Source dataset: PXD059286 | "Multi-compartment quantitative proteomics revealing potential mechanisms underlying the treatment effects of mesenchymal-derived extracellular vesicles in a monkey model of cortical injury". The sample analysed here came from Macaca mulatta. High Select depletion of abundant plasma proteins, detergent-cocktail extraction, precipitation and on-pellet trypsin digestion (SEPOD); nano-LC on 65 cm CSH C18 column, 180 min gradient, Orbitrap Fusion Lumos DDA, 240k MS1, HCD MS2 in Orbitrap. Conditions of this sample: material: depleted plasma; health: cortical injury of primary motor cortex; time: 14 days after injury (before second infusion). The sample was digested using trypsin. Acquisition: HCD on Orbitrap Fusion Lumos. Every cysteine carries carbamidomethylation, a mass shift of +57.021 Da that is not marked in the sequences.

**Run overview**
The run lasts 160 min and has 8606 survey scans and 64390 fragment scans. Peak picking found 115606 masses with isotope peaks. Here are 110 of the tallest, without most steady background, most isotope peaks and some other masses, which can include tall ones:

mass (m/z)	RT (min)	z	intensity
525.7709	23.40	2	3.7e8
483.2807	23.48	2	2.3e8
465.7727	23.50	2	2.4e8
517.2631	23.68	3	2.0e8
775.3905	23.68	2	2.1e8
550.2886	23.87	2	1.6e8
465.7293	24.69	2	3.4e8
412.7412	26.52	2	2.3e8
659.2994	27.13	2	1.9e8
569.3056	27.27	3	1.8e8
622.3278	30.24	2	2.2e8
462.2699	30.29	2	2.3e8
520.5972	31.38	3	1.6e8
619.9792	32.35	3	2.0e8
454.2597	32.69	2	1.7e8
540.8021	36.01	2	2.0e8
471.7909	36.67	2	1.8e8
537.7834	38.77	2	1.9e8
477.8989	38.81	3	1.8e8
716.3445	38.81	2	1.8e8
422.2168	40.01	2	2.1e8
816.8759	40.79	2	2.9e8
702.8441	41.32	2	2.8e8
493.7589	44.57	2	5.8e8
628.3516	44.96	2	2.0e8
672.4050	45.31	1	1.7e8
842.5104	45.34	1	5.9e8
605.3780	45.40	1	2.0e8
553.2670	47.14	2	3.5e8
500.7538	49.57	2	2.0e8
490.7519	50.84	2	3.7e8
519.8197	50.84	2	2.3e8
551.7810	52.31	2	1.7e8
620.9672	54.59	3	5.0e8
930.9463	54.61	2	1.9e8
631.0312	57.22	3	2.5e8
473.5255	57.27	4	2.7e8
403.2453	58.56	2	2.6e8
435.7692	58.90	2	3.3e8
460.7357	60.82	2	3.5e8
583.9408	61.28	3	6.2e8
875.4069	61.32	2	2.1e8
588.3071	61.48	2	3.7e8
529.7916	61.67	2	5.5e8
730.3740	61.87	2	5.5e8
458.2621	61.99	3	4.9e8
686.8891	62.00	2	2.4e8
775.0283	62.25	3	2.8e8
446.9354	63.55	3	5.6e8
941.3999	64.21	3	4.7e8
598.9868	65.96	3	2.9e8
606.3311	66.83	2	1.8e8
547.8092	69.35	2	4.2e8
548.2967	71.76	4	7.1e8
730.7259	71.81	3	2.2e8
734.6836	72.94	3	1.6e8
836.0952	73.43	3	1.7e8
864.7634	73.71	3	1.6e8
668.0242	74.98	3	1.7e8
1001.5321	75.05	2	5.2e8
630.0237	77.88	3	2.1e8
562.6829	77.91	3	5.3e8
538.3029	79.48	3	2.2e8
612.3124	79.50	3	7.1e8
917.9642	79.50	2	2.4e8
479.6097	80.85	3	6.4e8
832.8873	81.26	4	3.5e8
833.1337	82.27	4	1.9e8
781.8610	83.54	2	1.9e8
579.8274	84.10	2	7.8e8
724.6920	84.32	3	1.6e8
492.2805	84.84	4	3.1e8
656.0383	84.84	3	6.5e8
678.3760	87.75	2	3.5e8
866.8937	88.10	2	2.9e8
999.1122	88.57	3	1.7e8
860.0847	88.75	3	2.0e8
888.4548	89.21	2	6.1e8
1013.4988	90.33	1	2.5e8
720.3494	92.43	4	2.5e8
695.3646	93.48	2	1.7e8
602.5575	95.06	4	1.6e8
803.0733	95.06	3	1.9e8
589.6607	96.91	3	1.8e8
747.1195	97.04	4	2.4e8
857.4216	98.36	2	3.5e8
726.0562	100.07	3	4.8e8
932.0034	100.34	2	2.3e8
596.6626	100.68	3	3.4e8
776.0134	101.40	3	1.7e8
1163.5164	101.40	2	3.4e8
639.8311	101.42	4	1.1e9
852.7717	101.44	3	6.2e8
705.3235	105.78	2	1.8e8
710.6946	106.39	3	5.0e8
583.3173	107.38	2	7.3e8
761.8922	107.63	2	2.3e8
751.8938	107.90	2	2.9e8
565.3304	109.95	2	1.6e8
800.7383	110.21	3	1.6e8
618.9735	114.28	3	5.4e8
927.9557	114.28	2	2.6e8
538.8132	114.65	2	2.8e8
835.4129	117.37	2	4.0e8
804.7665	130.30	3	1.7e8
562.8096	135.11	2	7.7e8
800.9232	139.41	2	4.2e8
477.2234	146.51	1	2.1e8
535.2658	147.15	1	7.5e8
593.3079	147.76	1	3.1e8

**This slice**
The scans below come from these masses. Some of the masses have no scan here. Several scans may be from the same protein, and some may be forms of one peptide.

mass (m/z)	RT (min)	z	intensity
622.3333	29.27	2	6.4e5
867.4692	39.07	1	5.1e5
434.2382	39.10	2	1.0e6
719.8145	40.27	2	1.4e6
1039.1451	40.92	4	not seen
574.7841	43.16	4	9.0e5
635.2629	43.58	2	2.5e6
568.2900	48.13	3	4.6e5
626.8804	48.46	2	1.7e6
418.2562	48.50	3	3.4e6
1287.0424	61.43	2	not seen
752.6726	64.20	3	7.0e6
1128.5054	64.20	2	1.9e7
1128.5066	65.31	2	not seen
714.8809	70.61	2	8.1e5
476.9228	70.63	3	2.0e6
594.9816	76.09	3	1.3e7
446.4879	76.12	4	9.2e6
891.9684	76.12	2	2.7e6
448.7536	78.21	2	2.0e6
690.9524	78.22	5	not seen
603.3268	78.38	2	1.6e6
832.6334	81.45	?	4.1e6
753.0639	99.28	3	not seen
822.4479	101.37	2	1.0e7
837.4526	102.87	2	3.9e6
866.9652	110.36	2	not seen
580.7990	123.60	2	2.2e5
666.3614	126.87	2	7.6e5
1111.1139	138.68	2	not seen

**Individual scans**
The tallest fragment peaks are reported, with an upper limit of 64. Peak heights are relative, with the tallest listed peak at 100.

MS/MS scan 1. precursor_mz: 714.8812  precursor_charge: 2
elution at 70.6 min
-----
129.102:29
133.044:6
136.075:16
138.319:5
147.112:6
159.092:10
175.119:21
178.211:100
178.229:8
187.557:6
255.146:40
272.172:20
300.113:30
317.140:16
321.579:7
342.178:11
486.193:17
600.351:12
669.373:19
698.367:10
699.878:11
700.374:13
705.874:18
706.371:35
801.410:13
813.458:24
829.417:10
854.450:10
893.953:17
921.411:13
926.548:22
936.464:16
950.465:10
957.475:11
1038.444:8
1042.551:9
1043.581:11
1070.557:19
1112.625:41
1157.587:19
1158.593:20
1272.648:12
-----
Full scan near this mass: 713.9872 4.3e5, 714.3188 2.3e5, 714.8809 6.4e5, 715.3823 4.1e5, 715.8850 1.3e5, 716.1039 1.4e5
Proposed sequence: CRWLNVQLSPR
Confidence in the match: 0.99
Alternative assignments: none found
From: Carboxypeptidase N subunit 2 (CPN2, F7B749)
Annotation: 175.119: y1; 272.172: y2; 600.351: y5; 813.458: y7; 926.548: y8; 1112.625: y9; 317.140: b2; 829.417: b6; 957.475: b7; 1070.557: b8; 1157.587: b9; 255.146: y2-NH3; 342.178: y3-NH3; 300.113: b2-NH3; 486.193: b3-NH3; 133.044: a1; 705.874: precursor-H2O++; 706.371: precursor-NH3++; 159.092: imm(W); 1158.593: b9 isotope

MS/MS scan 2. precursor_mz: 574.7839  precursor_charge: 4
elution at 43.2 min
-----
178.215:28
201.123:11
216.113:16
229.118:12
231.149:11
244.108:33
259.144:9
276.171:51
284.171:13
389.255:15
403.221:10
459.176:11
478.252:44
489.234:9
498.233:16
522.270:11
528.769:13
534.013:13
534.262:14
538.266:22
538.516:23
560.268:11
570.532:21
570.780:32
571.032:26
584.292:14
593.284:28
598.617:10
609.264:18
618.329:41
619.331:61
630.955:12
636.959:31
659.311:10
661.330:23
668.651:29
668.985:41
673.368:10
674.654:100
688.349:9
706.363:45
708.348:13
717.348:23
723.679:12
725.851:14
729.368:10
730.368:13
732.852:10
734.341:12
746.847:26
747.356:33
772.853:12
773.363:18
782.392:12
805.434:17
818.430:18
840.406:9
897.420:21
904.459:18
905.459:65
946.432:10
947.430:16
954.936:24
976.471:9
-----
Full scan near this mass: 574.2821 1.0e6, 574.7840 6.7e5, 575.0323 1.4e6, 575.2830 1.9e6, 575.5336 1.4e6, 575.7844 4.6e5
Proposed sequence: LDTKYPYVCHAELNAIM(ox)NK
Confidence in the match: 0.90
Alternative assignments: none found
From: Deoxycytidylate deaminase (DCTD, A0A1D5R474)
Annotation: 706.363: y6; 708.348: y12++; 229.118: b2; 570.780: b9++; 717.348: b18+++; 201.123: a2; 570.532: precursor-NH3++++

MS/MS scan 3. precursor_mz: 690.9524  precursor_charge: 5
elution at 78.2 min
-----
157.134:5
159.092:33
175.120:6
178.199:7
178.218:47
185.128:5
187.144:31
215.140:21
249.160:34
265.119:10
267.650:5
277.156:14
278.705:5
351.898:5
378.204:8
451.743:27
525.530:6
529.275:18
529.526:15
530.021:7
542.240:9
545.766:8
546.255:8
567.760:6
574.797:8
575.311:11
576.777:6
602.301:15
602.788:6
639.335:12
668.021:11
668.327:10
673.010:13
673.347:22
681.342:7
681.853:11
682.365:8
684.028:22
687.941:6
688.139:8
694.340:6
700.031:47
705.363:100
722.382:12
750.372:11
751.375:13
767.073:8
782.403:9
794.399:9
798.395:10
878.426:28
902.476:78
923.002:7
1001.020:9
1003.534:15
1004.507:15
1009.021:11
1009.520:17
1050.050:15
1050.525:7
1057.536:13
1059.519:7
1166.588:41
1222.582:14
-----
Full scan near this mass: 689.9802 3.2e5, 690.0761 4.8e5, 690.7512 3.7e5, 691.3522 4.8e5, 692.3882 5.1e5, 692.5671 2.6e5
Proposed sequence: not identified

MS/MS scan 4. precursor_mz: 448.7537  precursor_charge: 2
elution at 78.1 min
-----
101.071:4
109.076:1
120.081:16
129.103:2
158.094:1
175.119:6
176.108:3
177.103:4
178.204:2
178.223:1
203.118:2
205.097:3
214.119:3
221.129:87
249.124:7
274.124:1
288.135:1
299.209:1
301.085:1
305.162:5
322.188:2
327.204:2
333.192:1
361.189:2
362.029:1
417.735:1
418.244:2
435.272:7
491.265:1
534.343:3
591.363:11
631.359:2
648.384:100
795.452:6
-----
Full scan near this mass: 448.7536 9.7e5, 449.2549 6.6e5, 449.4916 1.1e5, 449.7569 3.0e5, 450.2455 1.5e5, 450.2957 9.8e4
Proposed sequence: TFGGVIFR
Confidence in the match: 0.99
Alternative assignments: none found
From: LY6/PLAUR domain containing 8 (LYPD8, F7HLJ9)
Annotation: 175.119: y1; 322.188: y2; 435.272: y3; 534.343: y4; 591.363: y5; 648.384: y6; 795.452: y7; 249.124: b2; 158.094: y1-NH3; 305.162: y2-NH3; 418.244: y3-NH3; 631.359: y6-NH3; 288.135: b3-H2O; 221.129: a2; 177.103: internal FG-CO; 205.097: internal FG; 214.119: internal GGV; 327.204: internal GGVI; 361.189: internal FGGV; 120.081: imm(F)

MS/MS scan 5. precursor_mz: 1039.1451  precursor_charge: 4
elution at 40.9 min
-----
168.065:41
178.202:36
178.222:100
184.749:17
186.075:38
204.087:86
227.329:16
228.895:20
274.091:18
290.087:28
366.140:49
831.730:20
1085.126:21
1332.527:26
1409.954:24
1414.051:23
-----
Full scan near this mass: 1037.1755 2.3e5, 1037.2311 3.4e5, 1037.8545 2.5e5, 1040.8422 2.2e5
Proposed sequence: no peptide assigned

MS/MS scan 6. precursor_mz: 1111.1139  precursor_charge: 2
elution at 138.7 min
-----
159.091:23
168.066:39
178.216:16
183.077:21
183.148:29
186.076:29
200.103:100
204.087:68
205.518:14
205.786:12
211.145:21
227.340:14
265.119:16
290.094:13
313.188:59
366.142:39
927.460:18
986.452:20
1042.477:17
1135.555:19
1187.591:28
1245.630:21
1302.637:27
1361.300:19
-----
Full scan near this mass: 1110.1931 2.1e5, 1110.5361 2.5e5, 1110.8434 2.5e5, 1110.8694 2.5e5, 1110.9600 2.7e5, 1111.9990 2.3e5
Proposed sequence: unassigned

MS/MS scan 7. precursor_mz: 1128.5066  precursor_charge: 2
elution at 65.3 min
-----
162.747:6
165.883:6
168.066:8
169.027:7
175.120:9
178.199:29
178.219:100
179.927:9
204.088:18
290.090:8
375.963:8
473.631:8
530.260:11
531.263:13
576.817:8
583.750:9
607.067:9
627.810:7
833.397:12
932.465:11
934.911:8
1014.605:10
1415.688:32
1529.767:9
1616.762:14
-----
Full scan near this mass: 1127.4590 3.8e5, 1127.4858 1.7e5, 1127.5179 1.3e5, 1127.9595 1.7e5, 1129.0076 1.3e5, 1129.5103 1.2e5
Proposed sequence: SQCTYSNPEGTVVLACDQAR
Confidence in the match: 0.90
Alternative assignments: none found
From: Carboxypeptidase N subunit 2 (CPN2, F7B749)
Annotation: 175.120: y1; 833.397: y7; 932.465: y8; 1415.688: y13; 1529.767: y14; 1616.762: y15

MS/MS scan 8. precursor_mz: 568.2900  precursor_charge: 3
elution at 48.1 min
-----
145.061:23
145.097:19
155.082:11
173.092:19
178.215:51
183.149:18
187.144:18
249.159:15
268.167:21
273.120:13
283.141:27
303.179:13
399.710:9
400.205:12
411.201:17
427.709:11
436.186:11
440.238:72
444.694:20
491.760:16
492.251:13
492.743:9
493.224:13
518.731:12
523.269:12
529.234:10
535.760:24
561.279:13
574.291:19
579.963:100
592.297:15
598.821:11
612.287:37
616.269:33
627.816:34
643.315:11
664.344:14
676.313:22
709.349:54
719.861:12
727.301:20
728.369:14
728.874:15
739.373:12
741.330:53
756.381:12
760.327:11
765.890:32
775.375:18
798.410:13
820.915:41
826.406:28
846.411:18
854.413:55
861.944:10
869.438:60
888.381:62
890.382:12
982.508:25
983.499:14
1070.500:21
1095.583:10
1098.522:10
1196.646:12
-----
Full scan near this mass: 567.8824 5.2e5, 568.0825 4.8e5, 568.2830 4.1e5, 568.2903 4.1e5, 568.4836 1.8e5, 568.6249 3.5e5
Proposed sequence: no confident match
Seems to contain ions of: SGQSEDRQPLPGQQMTLKIEGDHGAR (5+, m/z 567.88): 145.061: b2; 273.120: b3; 303.179: y3; 440.238: y4; 612.287: y6; 741.330: y7; 760.327: b7; 854.413: y8; 888.381: b8; 982.508: y9; 1095.583: y10; 1098.522: b10; 1196.646: y11

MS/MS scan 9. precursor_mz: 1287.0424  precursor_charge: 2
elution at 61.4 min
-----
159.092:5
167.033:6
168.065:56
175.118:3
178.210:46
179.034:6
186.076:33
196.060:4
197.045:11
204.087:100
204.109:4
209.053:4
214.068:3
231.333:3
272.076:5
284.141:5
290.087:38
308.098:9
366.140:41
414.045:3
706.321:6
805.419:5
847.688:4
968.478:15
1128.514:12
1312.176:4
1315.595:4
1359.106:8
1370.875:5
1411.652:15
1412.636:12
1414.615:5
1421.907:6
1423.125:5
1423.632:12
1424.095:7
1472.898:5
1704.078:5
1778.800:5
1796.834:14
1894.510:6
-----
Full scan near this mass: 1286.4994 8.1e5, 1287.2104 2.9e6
Proposed sequence: none found

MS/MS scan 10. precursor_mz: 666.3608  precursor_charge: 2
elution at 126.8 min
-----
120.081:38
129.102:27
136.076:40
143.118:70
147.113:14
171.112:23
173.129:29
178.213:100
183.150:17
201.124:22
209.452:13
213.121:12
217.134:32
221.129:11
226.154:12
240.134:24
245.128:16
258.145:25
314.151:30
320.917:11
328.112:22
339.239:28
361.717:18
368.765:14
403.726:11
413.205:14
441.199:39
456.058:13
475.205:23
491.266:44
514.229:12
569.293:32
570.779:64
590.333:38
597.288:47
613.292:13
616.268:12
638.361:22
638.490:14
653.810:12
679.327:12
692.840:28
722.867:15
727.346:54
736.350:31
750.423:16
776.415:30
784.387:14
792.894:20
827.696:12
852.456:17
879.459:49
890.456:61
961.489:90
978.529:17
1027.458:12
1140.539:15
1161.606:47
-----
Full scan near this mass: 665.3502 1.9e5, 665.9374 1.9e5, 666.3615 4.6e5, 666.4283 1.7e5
Proposed sequence: GISLANWVCLAK
Confidence in the match: 0.99
Alternative assignments: none found
From: Lysozyme C (LYZ, P30201)
Annotation: 147.113: y1; 491.266: y4; 590.333: y5; 776.415: y6; 890.456: y7; 961.489: y8; 1161.606: y10; 171.112: b2; 258.145: b3; 129.102: y1-H2O; 201.124: y2-NH3; 240.134: b3-H2O; 143.118: a2

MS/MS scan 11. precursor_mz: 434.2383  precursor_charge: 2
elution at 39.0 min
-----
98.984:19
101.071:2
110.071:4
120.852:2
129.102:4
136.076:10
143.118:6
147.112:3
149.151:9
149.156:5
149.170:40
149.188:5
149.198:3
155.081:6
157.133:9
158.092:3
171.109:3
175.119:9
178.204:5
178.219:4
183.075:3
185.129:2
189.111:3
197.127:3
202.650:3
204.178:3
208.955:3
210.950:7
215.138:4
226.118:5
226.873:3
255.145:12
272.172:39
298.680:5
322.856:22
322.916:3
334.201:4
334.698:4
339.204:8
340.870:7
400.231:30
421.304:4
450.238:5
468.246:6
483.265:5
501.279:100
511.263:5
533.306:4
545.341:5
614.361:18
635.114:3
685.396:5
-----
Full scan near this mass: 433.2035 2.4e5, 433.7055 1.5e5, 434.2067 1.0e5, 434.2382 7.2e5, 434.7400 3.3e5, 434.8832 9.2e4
Proposed sequence: (pyro)-QAALTQPR
Confidence in the match: 0.99
Alternative assignments: none found
From: a variant or close relative of Ig-like domain-containing protein (F6QX58)
Annotation: 175.119: y1; 272.172: y2; 400.231: y3; 501.279: y4; 614.361: y5; 685.396: y6; 183.075: b2; 468.246: b5; 158.092: y1-NH3; 255.145: y2-NH3; 483.265: y4-H2O; 298.680: y5-H2O++; 334.201: y6-H2O++; 450.238: b5-H2O; 155.081: a2; 226.118: a3; 157.133: internal AL-CO; 185.129: internal AL; 197.127: internal LT-H2O; 215.138: internal LT; 101.071: imm(Q)

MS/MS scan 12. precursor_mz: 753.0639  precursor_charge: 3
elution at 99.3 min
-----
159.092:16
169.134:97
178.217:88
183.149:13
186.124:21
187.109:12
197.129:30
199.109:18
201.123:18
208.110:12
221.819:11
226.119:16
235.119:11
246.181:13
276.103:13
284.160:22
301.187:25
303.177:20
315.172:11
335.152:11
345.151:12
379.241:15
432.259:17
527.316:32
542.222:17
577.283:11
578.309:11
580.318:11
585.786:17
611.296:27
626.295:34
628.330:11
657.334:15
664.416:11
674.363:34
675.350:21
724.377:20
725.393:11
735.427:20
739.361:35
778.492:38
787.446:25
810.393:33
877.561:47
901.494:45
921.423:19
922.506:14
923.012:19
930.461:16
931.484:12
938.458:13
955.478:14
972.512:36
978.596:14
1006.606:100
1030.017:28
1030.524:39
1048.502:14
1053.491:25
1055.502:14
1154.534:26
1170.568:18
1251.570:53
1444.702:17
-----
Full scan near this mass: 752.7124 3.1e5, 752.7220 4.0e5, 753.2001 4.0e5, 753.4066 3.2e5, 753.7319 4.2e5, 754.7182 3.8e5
Proposed sequence: GGILRLPAVEPTDQAQYLCR
Confidence in the match: 0.99
Alternative assignments: none found
From: Basement membrane-specific heparan sulfate proteoglycan core protein (EGK_00344, G7MHF2)
Annotation: 335.152: y2; 611.296: y4; 739.361: y5; 810.393: y6; 938.458: y7; 1053.491: y8; 1154.534: y9; 1251.570: y10; 626.295: y10++; 778.492: b8; 877.561: b9; 1006.606: b10; 921.423: y7-NH3

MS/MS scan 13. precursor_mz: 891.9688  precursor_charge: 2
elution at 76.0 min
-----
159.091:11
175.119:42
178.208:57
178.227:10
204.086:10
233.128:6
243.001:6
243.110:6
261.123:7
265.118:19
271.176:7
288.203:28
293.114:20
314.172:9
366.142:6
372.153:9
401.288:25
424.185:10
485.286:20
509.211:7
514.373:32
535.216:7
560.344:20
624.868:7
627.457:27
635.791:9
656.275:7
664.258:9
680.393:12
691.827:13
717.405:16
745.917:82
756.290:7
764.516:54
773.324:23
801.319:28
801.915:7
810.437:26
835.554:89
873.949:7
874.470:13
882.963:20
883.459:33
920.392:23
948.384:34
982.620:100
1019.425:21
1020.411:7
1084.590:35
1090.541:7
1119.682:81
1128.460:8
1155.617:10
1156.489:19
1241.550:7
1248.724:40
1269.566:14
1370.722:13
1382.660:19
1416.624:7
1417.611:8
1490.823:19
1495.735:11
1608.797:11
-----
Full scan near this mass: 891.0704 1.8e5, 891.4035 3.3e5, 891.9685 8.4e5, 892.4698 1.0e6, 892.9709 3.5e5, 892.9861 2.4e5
Proposed sequence: YEGGQEHFAHLLILR
Confidence in the match: 0.99
Alternative assignments: none found
From: Alpha-1-acid glycoprotein (ORM1, F7H7G9)
Annotation: 175.119: y1; 288.203: y2; 401.288: y3; 514.373: y4; 627.457: y5; 764.516: y6; 835.554: y7; 982.620: y8; 1119.682: y9; 560.344: y9++; 1248.724: y10; 624.868: y10++; 717.405: y12++; 1490.823: y13; 745.917: y13++; 810.437: y14++; 293.114: b2; 535.216: b5; 664.258: b6; 801.319: b7; 948.384: b8; 1019.425: b9; 1156.489: b10; 1269.566: b11; 1382.660: b12; 691.827: b12++; 1495.735: b13; 271.176: y2-NH3; 265.118: a2; 773.324: a7; 920.392: a8; 882.963: precursor-H2O++; 883.459: precursor-NH3++; 243.110: internal GGQ; 372.153: internal EGGQ

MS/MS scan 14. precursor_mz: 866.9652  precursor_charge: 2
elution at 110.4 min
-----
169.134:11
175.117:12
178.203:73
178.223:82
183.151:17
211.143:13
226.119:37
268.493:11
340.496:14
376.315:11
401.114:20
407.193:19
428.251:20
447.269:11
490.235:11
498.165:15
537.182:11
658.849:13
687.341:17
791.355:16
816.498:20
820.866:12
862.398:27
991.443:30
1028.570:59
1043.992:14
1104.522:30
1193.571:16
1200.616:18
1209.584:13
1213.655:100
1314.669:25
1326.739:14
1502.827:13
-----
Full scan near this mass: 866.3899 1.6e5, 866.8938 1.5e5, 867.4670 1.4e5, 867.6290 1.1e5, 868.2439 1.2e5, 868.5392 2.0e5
Proposed sequence: GSVYIGGAPDVTILTGGR
Confidence in the match: 0.90
Alternative assignments: none found
From: Basement membrane-specific heparan sulfate proteoglycan core protein (EGK_00344, G7MHF2)
Annotation: 175.117: y1; 816.498: y8; 1028.570: y10; 1213.655: y13; 1326.739: y14; 407.193: b4; 226.119: b3-H2O; 687.341: b8-H2O

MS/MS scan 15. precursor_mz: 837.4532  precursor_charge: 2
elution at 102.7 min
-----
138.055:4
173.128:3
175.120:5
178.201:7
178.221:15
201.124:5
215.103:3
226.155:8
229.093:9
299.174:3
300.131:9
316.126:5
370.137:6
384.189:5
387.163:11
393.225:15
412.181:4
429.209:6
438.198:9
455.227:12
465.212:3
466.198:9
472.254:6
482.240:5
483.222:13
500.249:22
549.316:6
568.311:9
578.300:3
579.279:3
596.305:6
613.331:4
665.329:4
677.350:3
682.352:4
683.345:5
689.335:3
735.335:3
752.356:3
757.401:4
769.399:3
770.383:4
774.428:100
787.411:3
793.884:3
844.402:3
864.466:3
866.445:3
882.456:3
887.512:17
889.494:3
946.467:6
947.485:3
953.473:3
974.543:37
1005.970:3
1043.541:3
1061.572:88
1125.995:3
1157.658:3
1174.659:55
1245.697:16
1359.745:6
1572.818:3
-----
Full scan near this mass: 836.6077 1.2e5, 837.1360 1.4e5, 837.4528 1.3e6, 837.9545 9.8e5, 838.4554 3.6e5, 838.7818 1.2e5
Proposed sequence: LSNNALSSLPQGVFAR
Confidence in the match: 0.99
Alternative assignments: none found
From: Carboxypeptidase N subunit 2 (CPN2, F7B749)
Annotation: 175.120: y1; 393.225: y3; 549.316: y5; 774.428: y7; 887.512: y8; 974.543: y9; 1061.572: y10; 1174.659: y11; 1245.697: y12; 1359.745: y13; 201.124: b2; 429.209: b4; 500.249: b5; 613.331: b6; 757.401: y7-NH3; 412.181: b4-NH3; 482.240: b5-H2O; 483.222: b5-NH3; 596.305: b6-NH3; 682.352: b7-H2O; 173.128: a2; 472.254: a5; 229.093: internal NN; 299.174: internal NAL; 300.131: internal NNA; 316.126: internal SNN; 387.163: internal SNNA

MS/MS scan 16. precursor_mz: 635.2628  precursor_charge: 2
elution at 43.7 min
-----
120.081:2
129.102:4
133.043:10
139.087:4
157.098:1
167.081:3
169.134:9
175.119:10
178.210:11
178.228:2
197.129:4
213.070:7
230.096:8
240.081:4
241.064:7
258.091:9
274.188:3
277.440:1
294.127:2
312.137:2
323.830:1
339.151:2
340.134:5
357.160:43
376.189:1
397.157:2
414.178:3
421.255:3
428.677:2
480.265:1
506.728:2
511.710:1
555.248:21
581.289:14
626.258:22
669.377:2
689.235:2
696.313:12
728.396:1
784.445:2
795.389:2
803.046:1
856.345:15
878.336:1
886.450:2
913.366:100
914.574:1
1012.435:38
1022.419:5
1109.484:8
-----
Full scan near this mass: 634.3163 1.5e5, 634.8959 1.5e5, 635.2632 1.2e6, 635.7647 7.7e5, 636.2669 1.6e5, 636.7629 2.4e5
Proposed sequence: CPVGCDCFVR
Confidence in the match: 0.99
Alternative assignments: none found
From: Carboxypeptidase N subunit 2 (CPN2, F7B749)
Annotation: 175.119: y1; 274.188: y2; 421.255: y3; 581.289: y4; 696.313: y5; 856.345: y6; 428.677: y6++; 913.366: y7; 1012.435: y8; 506.728: y8++; 1109.484: y9; 555.248: y9++; 258.091: b2; 357.160: b3; 414.178: b4; 689.235: b6; 240.081: b2-H2O; 339.151: b3-H2O; 133.043: a1; 230.096: a2; 626.258: precursor-H2O++; 129.102: internal VG-CO; 157.098: internal VG; 169.134: internal PV-CO; 197.129: internal PV; 120.081: imm(F)

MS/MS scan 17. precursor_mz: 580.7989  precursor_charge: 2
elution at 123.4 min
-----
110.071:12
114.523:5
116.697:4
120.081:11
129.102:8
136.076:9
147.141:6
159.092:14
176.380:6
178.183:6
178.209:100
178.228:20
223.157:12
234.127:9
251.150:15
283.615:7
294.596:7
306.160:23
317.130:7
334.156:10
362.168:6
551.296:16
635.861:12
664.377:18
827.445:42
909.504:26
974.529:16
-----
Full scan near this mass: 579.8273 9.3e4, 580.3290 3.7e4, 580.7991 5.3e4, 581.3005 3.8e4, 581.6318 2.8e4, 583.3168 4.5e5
Proposed sequence: WFYIASAFR
Confidence in the match: 0.90
Alternative assignments: none found
From: Alpha-1-acid glycoprotein (ORM1, F7H7G9)
Annotation: 551.296: y5; 664.377: y6; 827.445: y7; 334.156: b2; 306.160: a2; 120.081: imm(F); 136.076: imm(Y); 159.092: imm(W)

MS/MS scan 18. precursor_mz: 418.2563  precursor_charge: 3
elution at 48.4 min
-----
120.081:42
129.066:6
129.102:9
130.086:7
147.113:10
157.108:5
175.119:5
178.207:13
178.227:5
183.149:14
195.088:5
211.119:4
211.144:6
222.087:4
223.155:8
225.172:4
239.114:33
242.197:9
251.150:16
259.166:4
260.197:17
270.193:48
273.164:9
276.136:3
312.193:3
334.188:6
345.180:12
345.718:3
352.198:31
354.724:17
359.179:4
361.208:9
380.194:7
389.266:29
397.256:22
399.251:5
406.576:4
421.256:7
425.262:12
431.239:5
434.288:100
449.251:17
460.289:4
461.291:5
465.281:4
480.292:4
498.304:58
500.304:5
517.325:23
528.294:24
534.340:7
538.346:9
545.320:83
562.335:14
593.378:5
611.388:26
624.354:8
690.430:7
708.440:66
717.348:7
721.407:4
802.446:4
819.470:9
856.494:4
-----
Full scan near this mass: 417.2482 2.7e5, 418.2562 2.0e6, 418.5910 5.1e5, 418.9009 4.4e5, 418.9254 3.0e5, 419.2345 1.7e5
Proposed sequence: RLFQPLTHLK
Confidence in the match: 0.99
Alternative assignments: none found
From: Carboxypeptidase N subunit 2 (CPN2, F7B749)
Annotation: 147.113: y1; 260.197: y2; 397.256: y3; 498.304: y4; 611.388: y5; 708.440: y6; 354.724: y6++; 270.193: b2; 545.320: b4; 273.164: b4++; 129.102: y1-H2O; 130.086: y1-NH3; 480.292: y4-H2O; 593.378: y5-H2O; 690.430: y6-H2O; 345.718: y6-H2O++; 819.470: y7-NH3; 399.251: b3-H2O; 528.294: b4-NH3; 242.197: a2; 389.266: a3; 517.325: a4; 183.149: internal PL-CO; 211.119: internal TH-CO; 211.144: internal PL; 223.155: internal HL-CO; 239.114: internal TH; 251.150: internal HL; 276.136: internal FQ; 312.193: internal PLT; 334.188: internal LTH-H2O; 352.198: internal LTH; 449.251: internal PLTH; 465.281: internal LTHL; 562.335: internal PLTHL; 120.081: imm(F)

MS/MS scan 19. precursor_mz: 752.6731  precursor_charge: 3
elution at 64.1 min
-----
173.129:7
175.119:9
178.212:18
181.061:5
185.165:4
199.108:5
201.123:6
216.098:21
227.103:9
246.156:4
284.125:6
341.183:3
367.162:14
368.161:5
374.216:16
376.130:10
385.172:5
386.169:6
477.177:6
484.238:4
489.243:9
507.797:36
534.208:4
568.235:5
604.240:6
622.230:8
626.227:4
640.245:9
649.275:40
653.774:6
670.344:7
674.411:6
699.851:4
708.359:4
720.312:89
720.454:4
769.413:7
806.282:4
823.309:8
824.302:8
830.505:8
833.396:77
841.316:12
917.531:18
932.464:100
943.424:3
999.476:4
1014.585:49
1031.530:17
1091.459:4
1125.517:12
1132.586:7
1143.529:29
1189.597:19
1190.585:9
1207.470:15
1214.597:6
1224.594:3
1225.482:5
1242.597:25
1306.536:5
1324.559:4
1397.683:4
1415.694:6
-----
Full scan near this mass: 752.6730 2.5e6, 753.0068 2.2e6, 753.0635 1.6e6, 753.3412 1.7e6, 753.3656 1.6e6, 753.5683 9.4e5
Same neutral mass as scan 7, in a different charge state. Shared peaks include that scan's y1, y7, y8 and y13.
Proposed sequence: SQCTYSNPEGTVVLACDQAR
Confidence in the match: 0.99
Alternative assignments: none found
From: Carboxypeptidase N subunit 2 (CPN2, F7B749)
Annotation: 175.119: y1; 246.156: y2; 374.216: y3; 489.243: y4; 649.275: y5; 720.312: y6; 833.396: y7; 932.464: y8; 1031.530: y9; 1132.586: y10; 1189.597: y11; 1415.694: y13; 708.359: y13++; 216.098: b2; 376.130: b3; 477.177: b4; 640.245: b5; 841.316: b7; 1225.482: b11; 1324.559: b12; 1397.683: y13-H2O; 622.230: b5-H2O; 823.309: b7-H2O; 1207.470: b11-H2O; 1306.536: b12-H2O; 199.108: internal PE-CO; 227.103: internal PE; 284.125: internal PEG; 385.172: internal PEGT; 484.238: internal PEGTV
Apparently also in the isolation window: VTTVASHTSDSGVPSGVTEVVVK (3+, m/z 752.73): 201.123: b2; 674.411: y6; 830.505: y8; 917.531: y9; 999.476: b10; 1014.585: y10; 1143.529: b12; 1242.597: b13

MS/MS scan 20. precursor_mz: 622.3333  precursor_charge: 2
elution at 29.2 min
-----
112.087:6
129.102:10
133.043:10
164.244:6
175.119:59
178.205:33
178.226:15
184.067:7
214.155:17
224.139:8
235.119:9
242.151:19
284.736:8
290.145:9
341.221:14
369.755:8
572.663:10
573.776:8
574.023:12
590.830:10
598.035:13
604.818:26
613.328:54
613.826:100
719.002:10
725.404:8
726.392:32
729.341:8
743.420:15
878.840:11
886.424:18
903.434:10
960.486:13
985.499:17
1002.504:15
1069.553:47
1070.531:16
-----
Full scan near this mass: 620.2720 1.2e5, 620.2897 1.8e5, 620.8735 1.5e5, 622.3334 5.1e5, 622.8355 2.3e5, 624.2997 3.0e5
Proposed sequence: QLVCPVTRDR
Confidence in the match: 0.99
Alternative assignments: none found
From: Carboxypeptidase N subunit 2 (CPN2, F7B749)
Annotation: 175.119: y1; 290.145: y2; 743.420: y6; 903.434: y7; 1002.504: y8; 242.151: b2; 341.221: b3; 1069.553: b9; 725.404: y6-H2O; 726.392: y6-NH3; 886.424: y7-NH3; 985.499: y8-NH3; 224.139: b2-H2O; 214.155: a2; 613.328: precursor-H2O++; 613.826: precursor-NH3++; 112.087: imm(R-NH3); 133.043: imm(C(cam))

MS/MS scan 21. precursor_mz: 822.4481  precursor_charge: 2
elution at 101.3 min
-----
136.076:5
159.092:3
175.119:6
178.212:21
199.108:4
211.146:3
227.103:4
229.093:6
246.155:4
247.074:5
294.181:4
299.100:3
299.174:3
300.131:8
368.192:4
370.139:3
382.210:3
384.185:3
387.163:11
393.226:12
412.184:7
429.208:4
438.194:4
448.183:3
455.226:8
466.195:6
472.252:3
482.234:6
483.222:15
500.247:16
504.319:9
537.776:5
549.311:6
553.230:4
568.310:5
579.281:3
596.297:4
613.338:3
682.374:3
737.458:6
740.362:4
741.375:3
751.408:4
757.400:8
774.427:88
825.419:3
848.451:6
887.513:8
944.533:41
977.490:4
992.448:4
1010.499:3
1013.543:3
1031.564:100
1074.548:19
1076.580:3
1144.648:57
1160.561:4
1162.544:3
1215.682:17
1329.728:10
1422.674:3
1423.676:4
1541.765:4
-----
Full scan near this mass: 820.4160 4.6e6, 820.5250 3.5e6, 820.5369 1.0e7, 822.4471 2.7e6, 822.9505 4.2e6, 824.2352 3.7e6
Proposed sequence: LSNNALSGLPQGVFAR
Confidence in the match: 0.99
Alternative assignments: none found
From: a variant or close relative of Carboxypeptidase N subunit 2 (CPN2, F7B749)
Annotation: 175.119: y1; 246.155: y2; 393.226: y3; 549.311: y5; 774.427: y7; 887.513: y8; 944.533: y9; 1031.564: y10; 1144.648: y11; 1215.682: y12; 1329.728: y13; 429.208: b4; 500.247: b5; 613.338: b6; 757.400: y7-NH3; 1013.543: y10-H2O; 412.184: b4-NH3; 482.234: b5-H2O; 483.222: b5-NH3; 596.297: b6-NH3; 740.362: b8-NH3; 472.252: a5; 211.146: internal LP; 229.093: internal NN; 299.174: internal NAL; 300.131: internal NNA; 382.210: internal PQGV; 387.163: internal SNNA
Apparently also in the isolation window: MDYPKQTQVSVLPEGGETPLFK (3+, m/z 822.09): 247.074: b2; 294.181: y2; 504.319: y4; 848.451: y8; 977.490: y9; 992.448: b8; 1074.548: y10

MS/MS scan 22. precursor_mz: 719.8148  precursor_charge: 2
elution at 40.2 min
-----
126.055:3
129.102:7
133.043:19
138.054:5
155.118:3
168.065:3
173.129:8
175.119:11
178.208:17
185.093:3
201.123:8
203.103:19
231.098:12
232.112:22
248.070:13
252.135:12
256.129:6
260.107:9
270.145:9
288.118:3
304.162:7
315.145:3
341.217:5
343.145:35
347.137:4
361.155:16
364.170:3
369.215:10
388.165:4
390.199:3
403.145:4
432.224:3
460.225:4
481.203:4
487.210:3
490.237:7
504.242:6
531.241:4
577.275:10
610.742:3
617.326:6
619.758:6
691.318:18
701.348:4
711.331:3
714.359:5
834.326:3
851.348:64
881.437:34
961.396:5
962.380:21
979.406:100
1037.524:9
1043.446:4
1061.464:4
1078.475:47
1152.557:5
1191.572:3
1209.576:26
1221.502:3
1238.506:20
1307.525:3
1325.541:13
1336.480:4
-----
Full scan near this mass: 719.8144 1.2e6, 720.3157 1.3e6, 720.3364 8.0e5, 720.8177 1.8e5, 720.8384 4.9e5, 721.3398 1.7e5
Proposed sequence: LSCVQCNSWER
Confidence in the match: 0.99
Alternative assignments: none found
From: LY6/PLAUR domain containing 8 (LYPD8, F7HLJ9)
Annotation: 175.119: y1; 304.162: y2; 490.237: y3; 577.275: y4; 691.318: y5; 851.348: y6; 979.406: y7; 1078.475: y8; 1238.506: y9; 619.758: y9++; 1325.541: y10; 201.123: b2; 361.155: b3; 460.225: b4; 834.326: y6-NH3; 961.396: y7-H2O; 962.380: y7-NH3; 481.203: y7-H2O++; 1307.525: y10-H2O; 343.145: b3-H2O; 173.129: a2; 232.112: internal CV-CO; 248.070: internal SC; 260.107: internal CV; 347.137: internal SCV; 388.165: internal CVQ; 133.043: imm(C(cam))

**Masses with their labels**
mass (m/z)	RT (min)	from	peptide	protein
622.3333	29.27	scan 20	QLVCPVTRDR	CPN2
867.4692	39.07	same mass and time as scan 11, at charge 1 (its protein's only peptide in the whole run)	(pyro)-QAALTQPR	a variant or close relative of Ig-like domain-containing protein (F6QX58) (rests on one peptide)
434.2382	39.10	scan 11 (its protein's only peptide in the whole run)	(pyro)-QAALTQPR	a variant or close relative of Ig-like domain-containing protein (F6QX58) (rests on one peptide)
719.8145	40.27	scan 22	LSCVQCNSWER	LYPD8
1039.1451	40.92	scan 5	not assigned	-
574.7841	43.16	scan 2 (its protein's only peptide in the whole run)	LDTKYPYVCHAELNAIM(ox)NK	DCTD (rests on one peptide)
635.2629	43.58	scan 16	CPVGCDCFVR	CPN2
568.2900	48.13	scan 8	not assigned	-
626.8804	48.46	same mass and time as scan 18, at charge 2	RLFQPLTHLK	CPN2
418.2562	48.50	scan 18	RLFQPLTHLK	CPN2
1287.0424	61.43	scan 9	not assigned	-
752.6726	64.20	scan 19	SQCTYSNPEGTVVLACDQAR	CPN2
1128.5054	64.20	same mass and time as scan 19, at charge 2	SQCTYSNPEGTVVLACDQAR	CPN2
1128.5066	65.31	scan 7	SQCTYSNPEGTVVLACDQAR	CPN2
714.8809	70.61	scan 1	CRWLNVQLSPR	CPN2
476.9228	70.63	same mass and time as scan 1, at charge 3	CRWLNVQLSPR	CPN2
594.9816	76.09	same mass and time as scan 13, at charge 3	YEGGQEHFAHLLILR	ORM1
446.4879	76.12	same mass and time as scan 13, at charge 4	YEGGQEHFAHLLILR	ORM1
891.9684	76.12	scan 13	YEGGQEHFAHLLILR	ORM1
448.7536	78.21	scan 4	TFGGVIFR	LYPD8
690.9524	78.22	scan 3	not assigned	-
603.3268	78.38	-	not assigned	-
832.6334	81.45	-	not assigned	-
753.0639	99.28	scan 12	GGILRLPAVEPTDQAQYLCR	Basement membrane-specific heparan sulfate proteoglycan core protein (G7MHF2)
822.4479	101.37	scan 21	LSNNALSGLPQGVFAR	a variant or close relative of CPN2
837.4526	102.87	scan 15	LSNNALSSLPQGVFAR	CPN2
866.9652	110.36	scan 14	GSVYIGGAPDVTILTGGR	Basement membrane-specific heparan sulfate proteoglycan core protein (G7MHF2)
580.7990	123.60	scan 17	WFYIASAFR	ORM1
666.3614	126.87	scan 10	GISLANWVCLAK	LYZ
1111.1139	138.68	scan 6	not assigned	-

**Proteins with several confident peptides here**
- Scans 1, 7, 15, 16, 18, 19, 20 and 21: 7 peptides of Carboxypeptidase N subunit 2 (CPN2, F7B749) or of its close relatives.
- Scans 4 and 22: 2 peptides of LY6/PLAUR domain containing 8 (LYPD8, F7HLJ9). These scans cover residues 21-31 and 188-195 of its 238 residues.
- Scans 12 and 14: 2 peptides of Basement membrane-specific heparan sulfate proteoglycan core protein (EGK_00344, G7MHF2). These scans cover residues 1896-1915 and 4311-4328 of its 4372 residues.
- Scans 13 and 17: 2 peptides of Alpha-1-acid glycoprotein (ORM1, F7H7G9). These scans cover residues 43-51 and 109-123 of its 205 residues.